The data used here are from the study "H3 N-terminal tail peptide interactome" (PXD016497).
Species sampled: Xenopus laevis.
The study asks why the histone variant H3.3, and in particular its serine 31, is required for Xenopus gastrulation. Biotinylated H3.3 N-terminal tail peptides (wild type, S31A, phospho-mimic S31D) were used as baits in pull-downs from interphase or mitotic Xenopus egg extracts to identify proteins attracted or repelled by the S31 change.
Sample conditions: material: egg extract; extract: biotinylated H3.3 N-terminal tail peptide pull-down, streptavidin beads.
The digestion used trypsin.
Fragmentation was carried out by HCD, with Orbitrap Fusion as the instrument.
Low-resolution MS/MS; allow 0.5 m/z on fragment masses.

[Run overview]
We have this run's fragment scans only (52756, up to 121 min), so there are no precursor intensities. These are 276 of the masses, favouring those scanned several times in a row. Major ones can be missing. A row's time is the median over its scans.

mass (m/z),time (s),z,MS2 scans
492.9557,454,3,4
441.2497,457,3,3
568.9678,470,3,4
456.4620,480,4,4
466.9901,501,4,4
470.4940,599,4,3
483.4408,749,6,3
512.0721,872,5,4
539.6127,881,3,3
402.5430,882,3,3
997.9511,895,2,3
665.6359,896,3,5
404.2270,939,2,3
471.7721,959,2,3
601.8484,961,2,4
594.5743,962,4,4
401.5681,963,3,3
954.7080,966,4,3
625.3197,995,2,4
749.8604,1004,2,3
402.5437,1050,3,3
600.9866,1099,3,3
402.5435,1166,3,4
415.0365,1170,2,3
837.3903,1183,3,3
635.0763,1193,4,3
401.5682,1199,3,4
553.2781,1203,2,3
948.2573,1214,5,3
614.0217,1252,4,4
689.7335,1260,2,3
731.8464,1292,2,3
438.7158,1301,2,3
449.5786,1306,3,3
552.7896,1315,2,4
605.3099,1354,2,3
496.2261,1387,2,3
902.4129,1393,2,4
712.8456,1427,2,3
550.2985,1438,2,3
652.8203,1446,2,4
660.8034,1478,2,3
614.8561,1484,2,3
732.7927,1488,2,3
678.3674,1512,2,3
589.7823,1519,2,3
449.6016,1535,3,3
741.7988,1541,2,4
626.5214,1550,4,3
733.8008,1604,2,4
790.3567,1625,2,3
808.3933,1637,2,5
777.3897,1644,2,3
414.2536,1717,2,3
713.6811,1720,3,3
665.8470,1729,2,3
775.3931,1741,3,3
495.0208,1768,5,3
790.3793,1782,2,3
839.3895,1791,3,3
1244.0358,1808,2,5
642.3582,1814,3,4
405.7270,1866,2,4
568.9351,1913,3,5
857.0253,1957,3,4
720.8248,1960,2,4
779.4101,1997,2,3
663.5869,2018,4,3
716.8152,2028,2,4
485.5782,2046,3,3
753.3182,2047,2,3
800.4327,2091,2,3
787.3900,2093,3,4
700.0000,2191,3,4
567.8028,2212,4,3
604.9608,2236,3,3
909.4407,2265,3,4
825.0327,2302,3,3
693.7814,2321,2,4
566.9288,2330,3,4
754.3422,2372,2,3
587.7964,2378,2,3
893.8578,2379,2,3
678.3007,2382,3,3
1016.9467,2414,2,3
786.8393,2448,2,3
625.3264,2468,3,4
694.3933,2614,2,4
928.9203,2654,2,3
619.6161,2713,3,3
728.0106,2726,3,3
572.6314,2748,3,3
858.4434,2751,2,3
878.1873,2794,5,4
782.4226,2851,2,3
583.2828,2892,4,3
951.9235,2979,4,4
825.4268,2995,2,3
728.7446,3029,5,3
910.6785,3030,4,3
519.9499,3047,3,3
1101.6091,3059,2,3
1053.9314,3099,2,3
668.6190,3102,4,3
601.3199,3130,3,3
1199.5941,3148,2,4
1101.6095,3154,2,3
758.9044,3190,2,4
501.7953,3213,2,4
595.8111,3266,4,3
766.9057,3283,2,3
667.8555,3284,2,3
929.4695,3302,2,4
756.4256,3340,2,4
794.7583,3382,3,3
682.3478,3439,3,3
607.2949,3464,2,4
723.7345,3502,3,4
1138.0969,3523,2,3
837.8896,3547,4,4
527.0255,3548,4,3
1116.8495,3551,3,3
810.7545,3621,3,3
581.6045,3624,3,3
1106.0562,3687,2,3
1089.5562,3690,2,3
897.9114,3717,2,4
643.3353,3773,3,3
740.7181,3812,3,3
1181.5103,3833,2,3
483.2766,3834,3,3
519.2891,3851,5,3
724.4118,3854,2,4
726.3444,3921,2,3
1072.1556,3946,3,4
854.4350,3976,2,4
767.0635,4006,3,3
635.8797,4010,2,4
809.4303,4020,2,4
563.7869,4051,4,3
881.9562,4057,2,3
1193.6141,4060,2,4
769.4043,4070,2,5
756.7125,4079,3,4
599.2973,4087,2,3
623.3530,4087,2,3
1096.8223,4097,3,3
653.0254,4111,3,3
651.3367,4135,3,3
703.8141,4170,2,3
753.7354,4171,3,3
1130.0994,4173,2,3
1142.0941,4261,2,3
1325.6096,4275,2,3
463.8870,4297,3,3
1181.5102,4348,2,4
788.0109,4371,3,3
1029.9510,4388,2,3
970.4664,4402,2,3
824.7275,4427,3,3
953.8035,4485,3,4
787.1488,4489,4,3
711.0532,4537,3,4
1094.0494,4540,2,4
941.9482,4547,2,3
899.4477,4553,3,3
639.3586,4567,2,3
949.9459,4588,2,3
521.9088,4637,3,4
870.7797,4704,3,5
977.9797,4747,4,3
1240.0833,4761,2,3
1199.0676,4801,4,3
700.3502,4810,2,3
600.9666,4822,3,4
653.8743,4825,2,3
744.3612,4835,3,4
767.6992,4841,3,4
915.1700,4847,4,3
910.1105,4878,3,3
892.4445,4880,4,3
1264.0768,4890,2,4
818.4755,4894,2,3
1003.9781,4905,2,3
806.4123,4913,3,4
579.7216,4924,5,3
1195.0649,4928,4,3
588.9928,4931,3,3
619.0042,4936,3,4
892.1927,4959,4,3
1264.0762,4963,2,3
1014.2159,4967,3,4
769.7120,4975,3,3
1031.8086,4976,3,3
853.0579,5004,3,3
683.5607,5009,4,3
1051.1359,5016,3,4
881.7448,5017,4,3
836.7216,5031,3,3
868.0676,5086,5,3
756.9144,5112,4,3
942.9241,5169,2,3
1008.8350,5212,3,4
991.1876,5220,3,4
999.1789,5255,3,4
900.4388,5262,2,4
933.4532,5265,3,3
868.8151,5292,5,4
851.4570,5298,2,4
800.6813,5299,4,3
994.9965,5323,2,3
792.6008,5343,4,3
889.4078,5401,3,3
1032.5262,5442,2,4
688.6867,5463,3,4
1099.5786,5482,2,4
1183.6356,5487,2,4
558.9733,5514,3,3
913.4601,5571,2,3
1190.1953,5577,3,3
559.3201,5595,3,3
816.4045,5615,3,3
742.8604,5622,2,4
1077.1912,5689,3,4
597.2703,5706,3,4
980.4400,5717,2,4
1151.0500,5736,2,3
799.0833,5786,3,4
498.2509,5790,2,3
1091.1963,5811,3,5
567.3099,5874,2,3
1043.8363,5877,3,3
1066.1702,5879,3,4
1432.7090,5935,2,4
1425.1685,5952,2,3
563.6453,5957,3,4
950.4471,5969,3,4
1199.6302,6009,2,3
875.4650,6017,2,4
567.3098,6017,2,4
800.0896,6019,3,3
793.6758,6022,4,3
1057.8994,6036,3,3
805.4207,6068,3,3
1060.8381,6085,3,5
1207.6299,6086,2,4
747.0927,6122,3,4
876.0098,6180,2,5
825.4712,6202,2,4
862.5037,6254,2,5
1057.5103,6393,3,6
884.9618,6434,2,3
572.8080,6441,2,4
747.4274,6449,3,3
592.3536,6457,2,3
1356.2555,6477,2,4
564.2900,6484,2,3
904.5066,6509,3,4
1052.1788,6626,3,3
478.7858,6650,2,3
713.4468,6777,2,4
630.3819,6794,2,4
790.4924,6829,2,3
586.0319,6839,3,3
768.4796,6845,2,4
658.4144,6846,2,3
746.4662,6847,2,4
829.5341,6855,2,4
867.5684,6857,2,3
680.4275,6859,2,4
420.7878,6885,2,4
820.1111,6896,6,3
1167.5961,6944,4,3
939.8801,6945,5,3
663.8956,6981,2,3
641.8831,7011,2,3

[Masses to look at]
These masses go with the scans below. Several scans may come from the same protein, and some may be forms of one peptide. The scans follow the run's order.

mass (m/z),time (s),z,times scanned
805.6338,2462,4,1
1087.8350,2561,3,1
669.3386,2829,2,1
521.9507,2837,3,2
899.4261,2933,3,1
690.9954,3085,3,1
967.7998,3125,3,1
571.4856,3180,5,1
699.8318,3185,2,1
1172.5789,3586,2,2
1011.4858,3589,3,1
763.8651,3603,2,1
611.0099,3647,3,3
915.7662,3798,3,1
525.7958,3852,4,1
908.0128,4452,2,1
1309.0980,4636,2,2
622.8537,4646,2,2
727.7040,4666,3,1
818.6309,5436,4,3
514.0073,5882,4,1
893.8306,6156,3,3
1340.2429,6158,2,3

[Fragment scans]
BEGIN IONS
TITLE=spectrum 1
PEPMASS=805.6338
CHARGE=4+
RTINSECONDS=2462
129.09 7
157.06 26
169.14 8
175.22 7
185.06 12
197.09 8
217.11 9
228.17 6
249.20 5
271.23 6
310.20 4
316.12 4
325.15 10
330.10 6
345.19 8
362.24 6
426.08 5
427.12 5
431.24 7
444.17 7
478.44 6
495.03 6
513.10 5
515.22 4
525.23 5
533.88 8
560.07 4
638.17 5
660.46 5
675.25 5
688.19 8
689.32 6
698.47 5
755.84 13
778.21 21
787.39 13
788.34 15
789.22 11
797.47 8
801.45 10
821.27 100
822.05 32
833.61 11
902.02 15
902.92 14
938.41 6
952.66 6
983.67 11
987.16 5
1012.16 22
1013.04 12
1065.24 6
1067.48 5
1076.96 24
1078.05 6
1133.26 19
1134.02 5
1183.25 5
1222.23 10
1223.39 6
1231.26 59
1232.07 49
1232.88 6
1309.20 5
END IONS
Likeliest peptide: AIMSEAGVPVIEGYHGD(-h2o)DQSDQHLKEQAGR, unlikely, 30% or AIMSEAGVPVIEGYHGDD(-h2o)QSDQHLKEQAGR, unlikely, 30% or AIMSEAGVPVIEGYHGDDQSD(-h2o)QHLKEQAGR, unlikely, 15% or AIMSEAGVPVIEGYHGDDQS(-h2o)DQHLKEQAGR, unlikely, 10%
The doubt is over which residue is modified.
Assignments for the leading candidate:
175.22  y1
431.24  y4
688.19  y6
801.45  y7
938.41  y8
533.88  y9²⁺
833.61  y15²⁺
902.02  y16²⁺
983.67  y17²⁺
1012.16  y18²⁺
1076.96  y19²⁺
1133.26  y20²⁺
755.84  y20³⁺
1231.26  y22²⁺
821.27  y22³⁺
1309.20  y24²⁺
185.06  b2
316.12  b3
660.46  b7
778.21  b15²⁺
1067.48  y19-H2O²⁺
1222.23  y22-H2O²⁺
797.47  b16-H2O²⁺
157.06  a2 or y1-H2O

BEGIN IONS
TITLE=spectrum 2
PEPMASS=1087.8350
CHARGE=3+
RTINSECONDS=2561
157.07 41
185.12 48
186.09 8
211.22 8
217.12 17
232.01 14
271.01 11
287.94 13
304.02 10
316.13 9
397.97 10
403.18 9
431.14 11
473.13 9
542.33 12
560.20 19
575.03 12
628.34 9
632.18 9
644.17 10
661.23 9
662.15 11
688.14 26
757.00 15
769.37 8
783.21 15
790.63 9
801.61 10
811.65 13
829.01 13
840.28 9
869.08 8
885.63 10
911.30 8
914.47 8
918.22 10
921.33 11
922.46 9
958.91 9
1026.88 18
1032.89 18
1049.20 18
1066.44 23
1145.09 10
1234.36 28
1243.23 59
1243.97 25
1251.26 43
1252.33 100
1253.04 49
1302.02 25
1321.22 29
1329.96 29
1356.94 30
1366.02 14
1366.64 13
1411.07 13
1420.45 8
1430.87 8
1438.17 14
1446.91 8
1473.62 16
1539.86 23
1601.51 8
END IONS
Likeliest peptide: AIMSEAGVPVIEGYHGDDQSDQHLKEQAGR and an aluminium ion in place of three protons (+23.958 Da), position not fixed by the fragments, probable, 90%
Assignments:
232.01  y2
431.14  y4
560.20  y5
688.14  y6
1066.44  y9
1420.45  y12
1032.89  y18²⁺
1252.33  y22²⁺
1302.02  y23²⁺
1329.96  y24²⁺
1366.02  y25²⁺
1473.62  y27²⁺
185.12  b2
316.13  b3
403.18  b4
1145.09  y20-H2O²⁺
1243.23  y22-H2O²⁺
1321.22  y24-H2O²⁺
157.07  a2
632.18  a7
921.33  b18²⁺ or y8-NH3

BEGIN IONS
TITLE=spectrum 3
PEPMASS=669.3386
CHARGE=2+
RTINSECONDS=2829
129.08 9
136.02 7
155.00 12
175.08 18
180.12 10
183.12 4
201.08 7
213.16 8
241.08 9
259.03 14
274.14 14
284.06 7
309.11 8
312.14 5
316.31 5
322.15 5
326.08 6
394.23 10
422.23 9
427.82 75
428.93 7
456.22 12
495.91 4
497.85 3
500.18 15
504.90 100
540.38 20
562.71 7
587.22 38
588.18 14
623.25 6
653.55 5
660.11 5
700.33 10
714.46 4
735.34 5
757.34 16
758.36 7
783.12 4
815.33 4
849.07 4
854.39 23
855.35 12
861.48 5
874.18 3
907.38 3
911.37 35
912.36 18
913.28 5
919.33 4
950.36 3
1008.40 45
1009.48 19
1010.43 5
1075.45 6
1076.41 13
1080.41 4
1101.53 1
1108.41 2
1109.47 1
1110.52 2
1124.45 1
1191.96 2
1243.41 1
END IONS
Likeliest peptide: EEAPGPGISPEVR, confident, 99%
Assignments:
175.08  y1
274.14  y2
500.18  y4
587.22  y5
700.33  y6
757.34  y7
854.39  y8
427.82  y8²⁺
911.37  y9
1008.40  y10
504.90  y10²⁺
540.38  y11²⁺
259.03  b2
241.08  b2-H2O
312.14  b3-H2O
907.38  a10
456.22  y9²⁺ or a5
588.18  y5 13C
758.36  y7 13C
855.35  y8 13C
912.36  y9 13C
1009.48  y10 13C

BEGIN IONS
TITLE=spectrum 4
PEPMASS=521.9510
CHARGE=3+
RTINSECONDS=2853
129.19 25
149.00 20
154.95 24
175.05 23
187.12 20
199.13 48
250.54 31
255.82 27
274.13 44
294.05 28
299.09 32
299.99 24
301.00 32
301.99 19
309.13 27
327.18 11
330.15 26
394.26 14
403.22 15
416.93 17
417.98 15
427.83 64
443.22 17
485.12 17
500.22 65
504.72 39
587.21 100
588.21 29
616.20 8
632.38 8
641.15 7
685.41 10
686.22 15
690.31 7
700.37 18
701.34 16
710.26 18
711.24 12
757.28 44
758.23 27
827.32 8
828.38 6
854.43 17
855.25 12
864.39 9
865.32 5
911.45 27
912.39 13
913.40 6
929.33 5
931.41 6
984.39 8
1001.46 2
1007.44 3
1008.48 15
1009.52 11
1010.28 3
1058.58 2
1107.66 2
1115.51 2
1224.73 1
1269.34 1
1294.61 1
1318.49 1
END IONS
Compared with scan 3, the neutral mass is about 226.17 Da heavier. Shared peaks include that scan's y5, y6, y7, y8, y8²⁺, y9, y10 and y10²⁺. Shifted by that mass: that scan's b2 to 485.12 (b4 here).
Likeliest peptide: IIEEAPGPGISPEVR, confident, 99%
Assignments:
175.05  y1
274.13  y2
403.22  y3
500.22  y4
250.54  y4²⁺
587.21  y5
294.05  y5²⁺
700.37  y6
757.28  y7
854.43  y8
427.83  y8²⁺
911.45  y9
1008.48  y10
504.72  y10²⁺
485.12  b4
327.18  b6²⁺
710.26  b7
864.39  b9
686.22  b14-H2O²⁺
199.13  a2
588.21  y5 13C
758.23  y7 13C
855.25  y8 13C
865.32  b9 13C
912.39  y9 13C
1009.52  y10 13C

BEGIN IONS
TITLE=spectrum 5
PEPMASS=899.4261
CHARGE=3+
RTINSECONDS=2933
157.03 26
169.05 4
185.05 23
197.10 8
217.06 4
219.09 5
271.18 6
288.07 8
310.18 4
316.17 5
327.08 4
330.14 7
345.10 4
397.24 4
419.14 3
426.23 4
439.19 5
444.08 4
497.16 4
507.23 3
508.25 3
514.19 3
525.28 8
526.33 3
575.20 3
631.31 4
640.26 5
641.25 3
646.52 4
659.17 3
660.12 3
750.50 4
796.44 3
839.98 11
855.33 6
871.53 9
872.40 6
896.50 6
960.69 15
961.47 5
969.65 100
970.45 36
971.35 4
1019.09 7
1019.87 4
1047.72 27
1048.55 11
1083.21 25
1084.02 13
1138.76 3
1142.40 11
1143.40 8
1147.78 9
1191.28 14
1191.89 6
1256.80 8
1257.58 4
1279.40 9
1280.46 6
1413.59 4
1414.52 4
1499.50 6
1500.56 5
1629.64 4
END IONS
Against scan 2, the neutral mass is about 565.23 Da lighter. Recurring here: that scan's b2 and b3. Shifted by that mass, divided by the ion's charge: scan 2's y12 to 855.33 (y7 here), y18²⁺ to 750.50 (y13²⁺ here), y22²⁺ to 969.65 (y17²⁺ here), y23²⁺ to 1019.09 (y18²⁺ here), y24²⁺ to 1047.72 (y19²⁺ here).
Likeliest peptide: AIMSEAGVPVIEGYHGDDQSDQHLK, confident, 99%
Assignments:
397.24  y3
525.28  y4
640.26  y5
855.33  y7
1142.40  y10
1279.40  y11
1499.50  y13
750.50  y13²⁺
871.53  y15²⁺
969.65  y17²⁺
1019.09  y18²⁺
1047.72  y19²⁺
1083.21  y20²⁺
1147.78  y21²⁺
1191.28  y22²⁺
1256.80  y23²⁺
185.05  b2
316.17  b3
660.12  b7
507.23  y4-H2O
508.25  y4-NH3
514.19  b5-H2O
157.03  a2
288.07  a3
960.69  y17-H2O²⁺ or y17-NH3²⁺
526.33  y4 13C
1143.40  y10 13C
1280.46  y11 13C
1500.56  y13 13C

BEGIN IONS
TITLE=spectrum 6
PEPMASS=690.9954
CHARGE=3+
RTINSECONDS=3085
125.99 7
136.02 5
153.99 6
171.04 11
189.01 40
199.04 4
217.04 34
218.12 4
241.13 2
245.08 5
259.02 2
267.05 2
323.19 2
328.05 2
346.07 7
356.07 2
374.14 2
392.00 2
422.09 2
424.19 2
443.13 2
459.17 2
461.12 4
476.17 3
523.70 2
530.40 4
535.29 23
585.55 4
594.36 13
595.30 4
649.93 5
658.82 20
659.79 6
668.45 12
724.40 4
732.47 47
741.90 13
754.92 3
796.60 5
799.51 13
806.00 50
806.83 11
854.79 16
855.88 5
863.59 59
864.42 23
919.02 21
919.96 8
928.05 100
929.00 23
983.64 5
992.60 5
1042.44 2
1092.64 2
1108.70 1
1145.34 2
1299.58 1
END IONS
Likeliest peptide: SEEDFFEQLESARREAK, confident, 99%
Assignments:
530.40  y9²⁺
594.36  y10²⁺
658.82  y11²⁺
732.47  y12²⁺
806.00  y13²⁺
863.59  y14²⁺
928.05  y15²⁺
992.60  y16²⁺
217.04  b2
346.07  b3
461.12  b4
799.51  y7-H2O
649.93  y11-H2O²⁺
983.64  y16-H2O²⁺
199.04  b2-H2O
189.01  a2

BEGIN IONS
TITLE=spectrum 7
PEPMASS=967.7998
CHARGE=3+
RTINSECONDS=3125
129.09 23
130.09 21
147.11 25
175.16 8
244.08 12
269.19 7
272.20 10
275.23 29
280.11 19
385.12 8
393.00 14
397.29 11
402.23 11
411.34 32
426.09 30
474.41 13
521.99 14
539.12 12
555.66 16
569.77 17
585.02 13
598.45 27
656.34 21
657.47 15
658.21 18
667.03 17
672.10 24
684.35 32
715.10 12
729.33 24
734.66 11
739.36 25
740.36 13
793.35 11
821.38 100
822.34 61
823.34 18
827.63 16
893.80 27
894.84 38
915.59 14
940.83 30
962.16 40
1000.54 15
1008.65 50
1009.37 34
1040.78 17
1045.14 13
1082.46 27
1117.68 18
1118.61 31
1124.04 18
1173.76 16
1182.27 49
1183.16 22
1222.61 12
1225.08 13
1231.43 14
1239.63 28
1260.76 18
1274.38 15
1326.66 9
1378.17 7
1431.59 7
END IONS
Likeliest peptide: RSGAQAIHPGYGFLSENTEFAELC(triox)KK, probable, 85%
Assignments:
147.11  y1
275.23  y2
426.09  y3
739.36  y6
244.08  b2
684.35  b7
821.38  b8
411.34  b8²⁺
598.45  b12²⁺
672.10  b13²⁺
893.80  b17²⁺
1008.65  b19²⁺
1082.46  b20²⁺
1117.68  b21²⁺
1182.27  b22²⁺
1378.17  b25²⁺
827.63  b16-H2O²⁺
129.09  a1 or y1-H2O
569.77  b11²⁺ or y14³⁺
962.16  prec-H2O³⁺
740.36  y6 13C
822.34  b8 13C

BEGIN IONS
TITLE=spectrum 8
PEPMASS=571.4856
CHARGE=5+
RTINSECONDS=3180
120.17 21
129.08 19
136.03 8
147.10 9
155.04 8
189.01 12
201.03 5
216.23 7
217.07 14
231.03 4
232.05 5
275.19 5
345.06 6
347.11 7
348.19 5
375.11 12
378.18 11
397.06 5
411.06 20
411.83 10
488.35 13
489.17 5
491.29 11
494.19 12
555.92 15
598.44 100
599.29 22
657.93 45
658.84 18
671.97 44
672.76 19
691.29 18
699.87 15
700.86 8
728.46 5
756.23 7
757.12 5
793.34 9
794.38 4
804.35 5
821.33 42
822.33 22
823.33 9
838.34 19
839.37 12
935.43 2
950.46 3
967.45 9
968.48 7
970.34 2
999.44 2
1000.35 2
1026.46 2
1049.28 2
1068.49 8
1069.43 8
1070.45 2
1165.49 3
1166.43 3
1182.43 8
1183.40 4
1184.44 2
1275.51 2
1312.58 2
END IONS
Compared with scan 7, this peptide measures about 47.99 Da lighter. The peaks in common include that scan's b8, b12²⁺, b13²⁺, y1 and y2. Shifted by that mass: scan 7's y3 to 378.18, y6 to 691.29.
Likeliest peptide: RSGAQAIHPGYGFLSENTEFAELCKK, confident, 99%
Assignments:
147.10  y1
275.19  y2
378.18  y3
491.29  y4
691.29  y6
838.34  y7
967.45  y8
1068.49  y9
699.87  y12²⁺
821.33  b8
488.35  b10²⁺
598.44  b12²⁺
671.97  b13²⁺
728.46  b14²⁺
950.46  y8-NH3
1165.49  y10-NH3
804.35  b8-NH3
999.44  b19-H2O²⁺
216.23  a2
793.34  a8
129.08  a1 or y1-H2O
1182.43  y10 or b22²⁺
120.17  imm. F
136.03  imm. Y
822.33  b8 13C
839.37  y7 13C
1166.43  y10-NH3 13C

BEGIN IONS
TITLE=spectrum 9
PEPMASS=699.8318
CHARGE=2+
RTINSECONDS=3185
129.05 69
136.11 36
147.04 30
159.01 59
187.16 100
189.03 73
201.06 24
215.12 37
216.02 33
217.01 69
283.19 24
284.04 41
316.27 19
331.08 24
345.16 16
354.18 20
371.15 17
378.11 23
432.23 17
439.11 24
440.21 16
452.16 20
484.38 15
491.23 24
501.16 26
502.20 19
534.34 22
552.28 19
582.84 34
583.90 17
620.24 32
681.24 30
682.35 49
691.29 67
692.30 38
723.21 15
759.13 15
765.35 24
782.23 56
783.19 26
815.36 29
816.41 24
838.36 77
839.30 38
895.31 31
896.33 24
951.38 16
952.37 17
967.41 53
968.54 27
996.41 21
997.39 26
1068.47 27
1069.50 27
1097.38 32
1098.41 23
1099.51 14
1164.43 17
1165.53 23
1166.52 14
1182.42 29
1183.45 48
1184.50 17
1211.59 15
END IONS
Compared with scan 8, the neutral mass is about 1454.74 Da lighter. Recurring here: scan 8's y1, y3, y4, y6, y7, y8 and y9.
Likeliest peptide: SENTEFAELCKK, confident, 99%
Assignments:
147.04  y1
378.11  y3
491.23  y4
620.24  y5
691.29  y6
838.36  y7
967.41  y8
484.38  y8²⁺
1068.47  y9
1182.42  y10
217.01  b2
331.08  b3
432.23  b4
129.05  y1-H2O
1165.53  y10-NH3
189.03  a2
692.30  y6 13C
839.30  y7 13C
968.54  y8 13C
1166.52  y10-NH3 13C

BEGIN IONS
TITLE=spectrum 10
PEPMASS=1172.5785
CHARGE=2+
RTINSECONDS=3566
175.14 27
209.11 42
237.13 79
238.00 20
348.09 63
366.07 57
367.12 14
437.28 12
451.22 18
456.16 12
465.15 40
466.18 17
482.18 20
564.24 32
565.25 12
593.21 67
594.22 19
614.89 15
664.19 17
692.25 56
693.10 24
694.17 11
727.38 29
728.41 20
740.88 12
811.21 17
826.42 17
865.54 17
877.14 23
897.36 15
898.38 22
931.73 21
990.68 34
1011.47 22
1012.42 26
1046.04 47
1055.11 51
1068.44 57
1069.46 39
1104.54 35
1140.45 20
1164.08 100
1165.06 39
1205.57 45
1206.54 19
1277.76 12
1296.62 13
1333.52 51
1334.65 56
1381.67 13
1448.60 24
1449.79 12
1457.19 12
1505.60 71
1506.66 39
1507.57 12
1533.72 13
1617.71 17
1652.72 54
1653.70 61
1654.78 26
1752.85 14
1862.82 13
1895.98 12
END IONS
Likeliest peptide: HVEVQVFGDQHGNAVYLFER, confident, 99%
Assignments:
175.14  y1
451.22  y3
564.24  y4
727.38  y5
826.42  y6
897.36  y7
1068.44  y9
1205.57  y10
1448.60  y12
1505.60  y13
1652.72  y14
1104.54  y19²⁺
237.13  b2
366.07  b3
465.15  b4
593.21  b5
692.25  b6
1617.71  b15
1862.82  y16-NH3
348.09  b3-H2O
209.11  a2
664.19  a6
1011.47  y8 or b9
1333.52  y11 or b12
367.12  b3 13C
466.18  b4 13C
594.22  b5 13C
693.10  b6 13C
1069.46  y9 13C
1206.54  y10 13C
1449.79  y12 13C
1506.66  y13 13C
1653.70  y14 13C

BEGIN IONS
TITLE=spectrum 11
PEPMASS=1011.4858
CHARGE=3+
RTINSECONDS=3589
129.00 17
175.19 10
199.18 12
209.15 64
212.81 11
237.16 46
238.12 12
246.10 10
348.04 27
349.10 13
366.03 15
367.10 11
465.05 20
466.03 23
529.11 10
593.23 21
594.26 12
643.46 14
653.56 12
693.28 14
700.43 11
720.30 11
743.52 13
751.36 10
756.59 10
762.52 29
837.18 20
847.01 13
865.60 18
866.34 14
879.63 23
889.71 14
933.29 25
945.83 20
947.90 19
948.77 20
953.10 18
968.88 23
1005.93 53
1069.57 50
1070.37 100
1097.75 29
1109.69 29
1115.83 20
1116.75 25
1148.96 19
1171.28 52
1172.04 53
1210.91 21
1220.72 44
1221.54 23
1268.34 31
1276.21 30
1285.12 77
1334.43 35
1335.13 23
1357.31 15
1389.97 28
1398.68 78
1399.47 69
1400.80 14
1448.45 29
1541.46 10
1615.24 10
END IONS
Relative to scan 10, the neutral mass is about 688.29 Da heavier. The peaks in common include that scan's b2, b3, b4, b5 and y1. Moved by the same mass, divided by the ion's charge: scan 10's y19²⁺ to 1448.45 (y25²⁺ here).
Likeliest peptide: HVEVQVFGDQHGNAVYLFERDCSVQR, probable, 90%
Assignments:
175.19  y1
1097.75  y19²⁺
1171.28  y20²⁺
1220.72  y21²⁺
1334.43  y23²⁺
1398.68  y24²⁺
1448.45  y25²⁺
237.16  b2
366.03  b3
465.05  b4
593.23  b5
348.04  b3-H2O
209.15  a2

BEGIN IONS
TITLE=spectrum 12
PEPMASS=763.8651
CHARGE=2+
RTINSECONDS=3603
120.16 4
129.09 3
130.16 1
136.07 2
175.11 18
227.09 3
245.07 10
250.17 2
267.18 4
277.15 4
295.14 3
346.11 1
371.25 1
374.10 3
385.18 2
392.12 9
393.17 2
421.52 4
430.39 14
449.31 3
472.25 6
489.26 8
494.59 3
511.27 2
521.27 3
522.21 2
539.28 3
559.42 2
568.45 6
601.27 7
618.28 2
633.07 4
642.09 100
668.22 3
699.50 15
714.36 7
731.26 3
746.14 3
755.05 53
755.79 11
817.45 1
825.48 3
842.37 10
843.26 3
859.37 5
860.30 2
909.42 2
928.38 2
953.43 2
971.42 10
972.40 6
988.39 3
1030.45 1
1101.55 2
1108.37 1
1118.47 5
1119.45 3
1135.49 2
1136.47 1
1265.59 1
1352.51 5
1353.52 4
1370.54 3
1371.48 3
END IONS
Likeliest peptide: EDFFEQLESARR, confident, 99%
Assignments:
175.11  y1
489.26  y4
618.28  y5
731.26  y6
859.37  y7
430.39  y7²⁺
988.39  y8
1135.49  y9
568.45  y9²⁺
642.09  y10²⁺
699.50  y11²⁺
245.07  b2
392.12  b3
539.28  b4
668.22  b5
909.42  b7
1352.51  b11
472.25  y4-NH3
601.27  y5-NH3
714.36  y6-NH3
842.37  y7-NH3
971.42  y8-NH3
1118.47  y9-NH3
227.09  b2-H2O
374.10  b3-H2O
521.27  b4-H2O
755.05  prec-H2O²⁺
755.79  prec-NH3²⁺
120.16  imm. F
393.17  b3 13C
843.26  y7-NH3 13C
860.30  y7 13C
972.40  y8-NH3 13C
1119.45  y9-NH3 13C
1136.47  y9 13C
1353.52  b11 13C

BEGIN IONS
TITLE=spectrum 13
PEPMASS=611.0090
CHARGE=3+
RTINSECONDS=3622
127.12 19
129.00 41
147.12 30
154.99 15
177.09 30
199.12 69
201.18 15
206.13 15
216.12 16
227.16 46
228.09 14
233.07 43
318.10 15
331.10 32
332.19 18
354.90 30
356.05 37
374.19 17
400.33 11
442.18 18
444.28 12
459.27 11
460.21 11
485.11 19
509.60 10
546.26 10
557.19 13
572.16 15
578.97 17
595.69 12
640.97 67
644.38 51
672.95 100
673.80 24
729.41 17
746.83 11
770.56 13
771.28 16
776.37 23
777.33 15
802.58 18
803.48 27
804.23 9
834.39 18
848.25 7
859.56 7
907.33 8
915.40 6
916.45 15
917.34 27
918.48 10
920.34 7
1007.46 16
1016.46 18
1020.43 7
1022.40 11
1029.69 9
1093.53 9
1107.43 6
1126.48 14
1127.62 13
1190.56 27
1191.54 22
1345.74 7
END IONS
Likeliest peptide: IIFIGPPSSAIRDM(ox)GIK, confident, 99%
Assignments:
147.12  y1
233.07  y4²⁺
848.25  y7
1093.53  y10
1190.56  y11
595.69  y11²⁺
644.38  y12²⁺
672.95  y13²⁺
729.41  y14²⁺
859.56  y16²⁺
227.16  b2
374.19  b3
129.00  y1-H2O
356.05  b3-H2O
199.12  a2
459.27  a4
1191.54  y11 13C

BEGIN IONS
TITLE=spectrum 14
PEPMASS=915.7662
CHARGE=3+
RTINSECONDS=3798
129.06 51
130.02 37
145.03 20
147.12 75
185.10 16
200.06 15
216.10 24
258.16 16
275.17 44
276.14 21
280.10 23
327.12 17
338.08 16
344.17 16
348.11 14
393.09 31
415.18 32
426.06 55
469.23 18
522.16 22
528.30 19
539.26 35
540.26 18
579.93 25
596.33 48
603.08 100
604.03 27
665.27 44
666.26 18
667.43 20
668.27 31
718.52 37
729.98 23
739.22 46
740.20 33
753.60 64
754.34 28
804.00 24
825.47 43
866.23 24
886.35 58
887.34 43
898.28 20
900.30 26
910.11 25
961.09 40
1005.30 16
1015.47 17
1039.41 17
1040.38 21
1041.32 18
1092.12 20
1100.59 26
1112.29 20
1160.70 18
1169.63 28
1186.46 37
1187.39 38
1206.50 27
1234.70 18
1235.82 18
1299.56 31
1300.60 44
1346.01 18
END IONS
Compared with scan 7, the neutral mass is about 156.10 Da lighter. Recurring here: that scan's y1, y2, y3 and y6. Shifted by that mass: scan 7's b7 to 528.30 (b6 here), b8 to 665.27 (b7 here).
Likeliest peptide: SGAQAIHPGYGFLSENTEFAELC(triox)KK, probable, 90%
Assignments:
147.12  y1
275.17  y2
426.06  y3
539.26  y4
668.27  y5
739.22  y6
886.35  y7
1015.47  y8
145.03  b2
216.10  b3
344.17  b4
415.18  b5
528.30  b6
665.27  b7
1186.46  b12
1299.56  b13
866.23  b17²⁺
1160.70  b22²⁺
1235.82  b23²⁺
129.06  y1-H2O
258.16  y2-NH3
522.16  y4-NH3
1100.59  y19-H2O²⁺
327.12  b4-NH3
1039.41  b11 or b20²⁺
666.26  b7 13C

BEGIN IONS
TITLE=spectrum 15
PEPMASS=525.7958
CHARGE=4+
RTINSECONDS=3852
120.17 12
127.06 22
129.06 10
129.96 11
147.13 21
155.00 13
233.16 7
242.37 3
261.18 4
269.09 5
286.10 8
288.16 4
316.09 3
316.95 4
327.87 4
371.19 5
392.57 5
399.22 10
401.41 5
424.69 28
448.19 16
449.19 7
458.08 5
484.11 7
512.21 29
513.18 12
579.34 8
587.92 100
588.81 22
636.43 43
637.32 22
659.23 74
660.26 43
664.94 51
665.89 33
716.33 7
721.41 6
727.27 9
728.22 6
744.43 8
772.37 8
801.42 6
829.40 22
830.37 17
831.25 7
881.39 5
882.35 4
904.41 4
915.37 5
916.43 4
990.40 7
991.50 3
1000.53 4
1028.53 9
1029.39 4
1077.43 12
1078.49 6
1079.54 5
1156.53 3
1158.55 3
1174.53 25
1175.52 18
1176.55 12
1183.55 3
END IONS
Likeliest peptide: ERIIFIGPPSSAIRDMGIK, confident, 98%
Assignments:
147.13  y1
448.19  y4
990.40  y9
1077.43  y10
1174.53  y11
587.92  y11²⁺
636.43  y12²⁺
424.69  y12³⁺
664.94  y13²⁺
721.41  y14²⁺
286.10  b2
399.22  b3
659.23  b5
772.37  b6
829.40  b7
129.06  y1-H2O
129.96  y1-NH3
1156.53  y11-H2O
269.09  b2-NH3
371.19  a3
744.43  a6
801.42  a7
512.21  b4 or b9²⁺
120.17  imm. F
991.50  y9 13C
1078.49  y10 13C
1175.52  y11 13C

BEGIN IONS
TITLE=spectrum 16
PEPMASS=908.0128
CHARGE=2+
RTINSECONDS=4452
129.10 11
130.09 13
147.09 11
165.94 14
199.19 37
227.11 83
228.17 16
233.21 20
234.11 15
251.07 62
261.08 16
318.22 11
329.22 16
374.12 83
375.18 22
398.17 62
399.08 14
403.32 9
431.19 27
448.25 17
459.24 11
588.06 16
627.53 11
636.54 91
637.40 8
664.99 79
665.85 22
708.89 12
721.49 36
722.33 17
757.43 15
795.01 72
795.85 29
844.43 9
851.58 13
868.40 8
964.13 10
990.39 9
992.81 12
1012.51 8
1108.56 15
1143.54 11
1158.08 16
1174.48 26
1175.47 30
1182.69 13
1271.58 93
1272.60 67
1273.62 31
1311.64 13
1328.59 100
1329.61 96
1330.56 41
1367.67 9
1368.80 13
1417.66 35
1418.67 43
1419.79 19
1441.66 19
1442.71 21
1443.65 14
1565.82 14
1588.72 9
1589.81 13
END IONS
Compared with scan 13, this peptide measures about 15.99 Da lighter. The peaks in common include that scan's b2, b3 and y1. Shifted by that mass, divided by the ion's charge: scan 13's y11 to 1174.48, y11²⁺ to 588.06, y12²⁺ to 636.54, y13²⁺ to 664.99, y14²⁺ to 721.49.
Likeliest peptide: IIFIGPPSSAIRDMGIK, confident, 99%
Assignments:
147.09  y1
448.25  y4
990.39  y9
1174.48  y11
588.06  y11²⁺
1271.58  y12
636.54  y12²⁺
1328.59  y13
664.99  y13²⁺
1441.66  y14
721.49  y14²⁺
1588.72  y15
795.01  y15²⁺
851.58  y16²⁺
227.11  b2
374.12  b3
1367.67  b13
129.10  y1-H2O
431.19  y4-NH3
1311.64  y13-NH3
199.19  a2
459.24  a4
375.18  b3 13C
1272.60  y12 13C
1329.61  y13 13C
1442.71  y14 13C

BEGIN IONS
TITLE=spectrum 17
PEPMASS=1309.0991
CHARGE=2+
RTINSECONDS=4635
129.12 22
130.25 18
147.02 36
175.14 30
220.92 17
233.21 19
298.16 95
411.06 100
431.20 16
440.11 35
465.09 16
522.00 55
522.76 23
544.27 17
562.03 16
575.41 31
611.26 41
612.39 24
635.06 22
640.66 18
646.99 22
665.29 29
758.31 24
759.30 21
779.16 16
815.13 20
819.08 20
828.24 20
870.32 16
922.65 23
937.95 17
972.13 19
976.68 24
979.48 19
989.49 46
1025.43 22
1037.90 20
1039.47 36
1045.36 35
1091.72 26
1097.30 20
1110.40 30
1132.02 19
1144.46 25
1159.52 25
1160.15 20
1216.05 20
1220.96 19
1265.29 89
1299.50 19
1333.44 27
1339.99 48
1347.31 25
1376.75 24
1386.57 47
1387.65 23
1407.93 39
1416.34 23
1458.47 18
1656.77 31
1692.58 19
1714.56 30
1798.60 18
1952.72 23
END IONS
Likeliest peptide: SGAQAIHPGYGFLSENTEFAELC(triox)K, unlikely, 25%
Assignments:
147.02  y1
298.16  y2
411.06  y3
611.26  y5
758.31  y6
1952.72  y17
1045.36  y18²⁺
665.29  b7
1039.47  b11
1299.50  b13
1386.57  b14
129.12  y1-H2O
870.32  y7-NH3
1387.65  b14 13C

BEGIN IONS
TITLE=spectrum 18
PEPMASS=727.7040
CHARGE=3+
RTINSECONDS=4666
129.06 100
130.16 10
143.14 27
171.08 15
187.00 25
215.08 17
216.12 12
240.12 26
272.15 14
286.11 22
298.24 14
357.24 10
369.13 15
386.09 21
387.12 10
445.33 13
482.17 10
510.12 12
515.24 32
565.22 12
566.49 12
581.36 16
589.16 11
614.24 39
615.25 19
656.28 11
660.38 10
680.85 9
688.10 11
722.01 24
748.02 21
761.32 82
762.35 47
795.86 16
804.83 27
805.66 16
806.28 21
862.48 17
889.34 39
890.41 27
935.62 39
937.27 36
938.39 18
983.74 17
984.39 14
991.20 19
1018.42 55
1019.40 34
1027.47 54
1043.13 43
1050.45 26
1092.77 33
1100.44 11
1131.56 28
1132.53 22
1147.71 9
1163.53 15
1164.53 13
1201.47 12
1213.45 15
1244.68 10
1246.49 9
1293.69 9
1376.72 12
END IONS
Likeliest peptide: KSFNDDVMLIEKFVENPR, confident, 99%
Assignments:
272.15  y2
386.09  y3
515.24  y4
614.24  y5
761.32  y6
889.34  y7
445.33  y7²⁺
1018.42  y8
1131.56  y9
566.49  y9²⁺
1244.68  y10
795.86  y13²⁺
983.74  y16²⁺
1027.47  y17²⁺
806.28  b7
937.27  b8
1050.45  b9
1163.53  b10
369.13  y3-NH3
722.01  prec-H2O³⁺
615.25  y5 13C
762.35  y6 13C
890.41  y7 13C
938.39  b8 13C
1019.40  y8 13C
1132.53  y9 13C
1164.53  b10 13C

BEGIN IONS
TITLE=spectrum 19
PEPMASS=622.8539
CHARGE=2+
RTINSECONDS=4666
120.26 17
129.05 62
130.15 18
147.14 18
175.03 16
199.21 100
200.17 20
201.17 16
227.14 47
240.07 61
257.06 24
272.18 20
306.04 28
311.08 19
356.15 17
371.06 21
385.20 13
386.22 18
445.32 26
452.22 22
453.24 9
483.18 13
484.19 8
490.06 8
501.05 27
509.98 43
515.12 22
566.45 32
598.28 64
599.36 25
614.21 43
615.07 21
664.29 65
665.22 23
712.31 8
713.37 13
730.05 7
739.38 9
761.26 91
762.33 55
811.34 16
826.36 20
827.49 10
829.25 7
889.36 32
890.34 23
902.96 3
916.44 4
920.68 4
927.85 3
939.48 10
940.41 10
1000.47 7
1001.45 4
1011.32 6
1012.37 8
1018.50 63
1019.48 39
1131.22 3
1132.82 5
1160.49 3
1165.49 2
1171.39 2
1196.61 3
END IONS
Compared with scan 18, the neutral mass is about 936.40 Da lighter. The peaks in common include that scan's y3, y4, y5, y6, y7, y7²⁺, y8 and y9²⁺. Shifted by that mass: scan 18's b10 to 227.14 (b2 here).
Likeliest peptide: LIEKFVENPR, confident, 99%
Assignments:
175.03  y1
272.18  y2
386.22  y3
515.12  y4
614.21  y5
761.26  y6
889.36  y7
445.32  y7²⁺
1018.50  y8
509.98  y8²⁺
566.45  y9²⁺
227.14  b2
356.15  b3
484.19  b4
1000.47  y8-H2O
712.31  b6-H2O
713.37  b6-NH3
199.21  a2
615.07  y5 13C
762.33  y6 13C
890.34  y7 13C
1019.48  y8 13C

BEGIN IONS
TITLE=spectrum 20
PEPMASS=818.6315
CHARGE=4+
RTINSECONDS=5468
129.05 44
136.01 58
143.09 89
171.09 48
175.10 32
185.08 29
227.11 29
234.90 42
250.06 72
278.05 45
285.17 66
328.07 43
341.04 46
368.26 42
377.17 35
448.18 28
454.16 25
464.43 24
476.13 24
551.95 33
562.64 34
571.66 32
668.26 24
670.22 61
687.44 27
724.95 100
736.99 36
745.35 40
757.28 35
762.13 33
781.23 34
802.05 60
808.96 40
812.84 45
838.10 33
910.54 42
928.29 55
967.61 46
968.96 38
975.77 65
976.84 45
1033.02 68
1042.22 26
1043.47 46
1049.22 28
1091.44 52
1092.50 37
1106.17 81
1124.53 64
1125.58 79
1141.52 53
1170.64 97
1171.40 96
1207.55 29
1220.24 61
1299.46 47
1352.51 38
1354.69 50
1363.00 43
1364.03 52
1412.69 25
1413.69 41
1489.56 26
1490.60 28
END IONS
Likeliest peptide: AVNYVGAGTVEFIMDSKHNFYFMEMNTR, confident, 99%
Assignments:
175.10  y1
781.23  y6
928.29  y7
1091.44  y8
1352.51  y10
1489.56  y11
910.54  y14²⁺
975.77  y15²⁺
1106.17  y17²⁺
1170.64  y18²⁺
1220.24  y19²⁺
1299.46  y21²⁺
1363.00  y23²⁺
1412.69  y24²⁺
171.09  b2
285.17  b3
448.18  b4
143.09  a2
136.01  imm. Y
1092.50  y8 13C

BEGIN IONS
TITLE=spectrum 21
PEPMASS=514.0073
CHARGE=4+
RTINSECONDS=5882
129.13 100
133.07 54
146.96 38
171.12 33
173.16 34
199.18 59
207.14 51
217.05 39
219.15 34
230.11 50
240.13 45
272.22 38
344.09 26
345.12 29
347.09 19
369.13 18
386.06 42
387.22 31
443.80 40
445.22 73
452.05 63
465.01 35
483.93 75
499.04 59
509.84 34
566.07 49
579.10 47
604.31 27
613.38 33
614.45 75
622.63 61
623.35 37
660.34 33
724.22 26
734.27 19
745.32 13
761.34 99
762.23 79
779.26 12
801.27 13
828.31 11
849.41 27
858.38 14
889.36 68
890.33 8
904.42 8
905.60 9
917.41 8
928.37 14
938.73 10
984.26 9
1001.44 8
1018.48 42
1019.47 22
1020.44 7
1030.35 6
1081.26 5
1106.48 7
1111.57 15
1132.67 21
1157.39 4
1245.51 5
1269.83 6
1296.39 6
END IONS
Compared with scan 18, the neutral mass is about 128.09 Da lighter. Shared peaks include scan 18's y2, y3, y5, y6, y7, y7²⁺, y8 and y9²⁺.
Likeliest peptide: SFNDDVMLIEKFVENPR, confident, 99%
Assignments:
272.22  y2
386.06  y3
614.45  y5
761.34  y6
889.36  y7
445.22  y7²⁺
1018.48  y8
566.07  y9²⁺
622.63  y10²⁺
579.10  b5
369.13  y3-NH3
1001.44  y8-NH3
217.05  b2-H2O
904.42  b8-H2O
207.14  a2
890.33  y7 13C
1019.47  y8 13C

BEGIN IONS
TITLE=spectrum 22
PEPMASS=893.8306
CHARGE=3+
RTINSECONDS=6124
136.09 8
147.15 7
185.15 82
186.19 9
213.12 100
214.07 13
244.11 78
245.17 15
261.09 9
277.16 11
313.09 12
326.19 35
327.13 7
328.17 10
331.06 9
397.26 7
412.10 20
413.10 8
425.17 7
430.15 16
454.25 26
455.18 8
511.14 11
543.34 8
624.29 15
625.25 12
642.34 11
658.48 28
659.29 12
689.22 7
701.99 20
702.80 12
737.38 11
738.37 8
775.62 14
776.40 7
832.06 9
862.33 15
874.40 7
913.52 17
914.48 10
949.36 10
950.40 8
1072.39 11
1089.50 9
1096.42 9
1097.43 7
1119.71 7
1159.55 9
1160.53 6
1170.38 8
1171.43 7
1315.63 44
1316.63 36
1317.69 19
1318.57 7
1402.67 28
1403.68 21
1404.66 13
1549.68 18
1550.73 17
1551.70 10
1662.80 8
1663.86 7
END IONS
Likeliest peptide: LVIVDNTVYLFSPEGSAHLGIPIPK, confident, 99%
Assignments:
147.15  y1
244.11  y2
454.25  y4
624.29  y6
737.38  y7
874.40  y8
1089.50  y11
1315.63  y13
658.48  y13²⁺
1402.67  y14
701.99  y14²⁺
1549.68  y15
775.62  y15²⁺
1662.80  y16
832.06  y16²⁺
913.52  y17²⁺
642.34  y18³⁺
213.12  b2
326.19  b3
425.17  b4
185.15  a2
397.26  a4
136.09  imm. Y
455.18  y4 13C
1316.63  y13 13C
1403.68  y14 13C
1550.73  y15 13C
1663.86  y16 13C

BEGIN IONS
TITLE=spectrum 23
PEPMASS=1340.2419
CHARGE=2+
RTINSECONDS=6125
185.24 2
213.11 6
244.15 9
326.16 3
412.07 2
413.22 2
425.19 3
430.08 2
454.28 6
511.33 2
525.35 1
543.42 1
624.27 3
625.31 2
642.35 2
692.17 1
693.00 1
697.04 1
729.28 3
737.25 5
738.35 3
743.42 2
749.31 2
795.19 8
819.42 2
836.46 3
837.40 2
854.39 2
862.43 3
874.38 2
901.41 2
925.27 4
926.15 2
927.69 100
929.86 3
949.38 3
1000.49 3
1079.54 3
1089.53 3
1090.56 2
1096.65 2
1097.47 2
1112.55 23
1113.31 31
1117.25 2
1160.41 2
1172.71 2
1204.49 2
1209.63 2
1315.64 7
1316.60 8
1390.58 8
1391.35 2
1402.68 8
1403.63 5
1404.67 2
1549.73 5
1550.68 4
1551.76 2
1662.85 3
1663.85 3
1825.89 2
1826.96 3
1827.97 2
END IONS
The same neutral mass as scan 22, at another charge and at about the same time. Shared peaks include scan 22's y4, y6, y8, y11, y13, y14, y15 and y16.
Likeliest peptide: LVIVDNTVYLFSPEGSAHLGIPIPK, confident, 99%
Assignments:
244.15  y2
454.28  y4
624.27  y6
874.38  y8
1089.53  y11
1315.64  y13
1402.68  y14
1549.73  y15
1662.85  y16
213.11  b2
326.16  b3
425.19  b4
854.39  b8
1113.31  b21²⁺
927.69  y9-H2O
737.25  b7-H2O
836.46  b8-H2O
1000.49  b9-NH3
1112.55  b10-H2O
1090.56  y11 13C
1403.63  y14 13C
1550.68  y15 13C
1663.85  y16 13C

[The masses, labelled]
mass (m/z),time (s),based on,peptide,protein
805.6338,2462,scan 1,AIMSEAGVPVIEGYHGD(-h2o)DQSDQHLKEQAGR (site uncertain),mccc1.S
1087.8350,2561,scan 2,"AIMSEAGVPVIEGYHGDDQSDQHLKEQAGR and an aluminium ion in place of three protons (+23.958 Da), position not fixed by the fragments",mccc1.S
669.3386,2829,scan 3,EEAPGPGISPEVR,mccc1.S
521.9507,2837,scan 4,IIEEAPGPGISPEVR,mccc1.S
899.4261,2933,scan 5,AIMSEAGVPVIEGYHGDDQSDQHLK,mccc1.S
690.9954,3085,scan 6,SEEDFFEQLESARREAK,mccc1.S
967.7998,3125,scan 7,RSGAQAIHPGYGFLSENTEFAELC(triox)KK,mccc1.S
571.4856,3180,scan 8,RSGAQAIHPGYGFLSENTEFAELCKK,mccc1.S
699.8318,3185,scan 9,SENTEFAELCKK,mccc1.S
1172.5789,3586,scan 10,HVEVQVFGDQHGNAVYLFER,mccc1.S
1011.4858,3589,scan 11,HVEVQVFGDQHGNAVYLFERDCSVQR,mccc1.S
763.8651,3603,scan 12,EDFFEQLESARR,mccc1.S
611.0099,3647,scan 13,IIFIGPPSSAIRDM(ox)GIK,mccc1.S
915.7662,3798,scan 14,SGAQAIHPGYGFLSENTEFAELC(triox)KK,mccc1.S
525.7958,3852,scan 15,ERIIFIGPPSSAIRDMGIK,mccc1.S
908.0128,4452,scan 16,IIFIGPPSSAIRDMGIK,mccc1.S
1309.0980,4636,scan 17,SGAQAIHPGYGFLSENTEFAELC(triox)K (only a guess),"mccc1.S, if the peptide is right"
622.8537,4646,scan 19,LIEKFVENPR,mccc1.S
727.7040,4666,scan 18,KSFNDDVMLIEKFVENPR,mccc1.S
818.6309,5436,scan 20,AVNYVGAGTVEFIMDSKHNFYFMEMNTR,mccc1.S
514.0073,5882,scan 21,SFNDDVMLIEKFVENPR,mccc1.S
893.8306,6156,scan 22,LVIVDNTVYLFSPEGSAHLGIPIPK,a variant or close relative of mccc1.S
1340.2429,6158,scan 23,LVIVDNTVYLFSPEGSAHLGIPIPK,a variant or close relative of mccc1.S

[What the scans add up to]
- Scans 1, 2, 3, 4, 5, 6, 7, 8, 9, 10, 11, 12, 13, 14, 15, 16, 18, 19, 20, 21, 22 and 23: 18 peptides of Methylcrotonoyl-CoA carboxylase subunit alpha, mitochondrial (mccc1.S, Q6GMB7) or of its close relatives. Scan 17 may belong here too.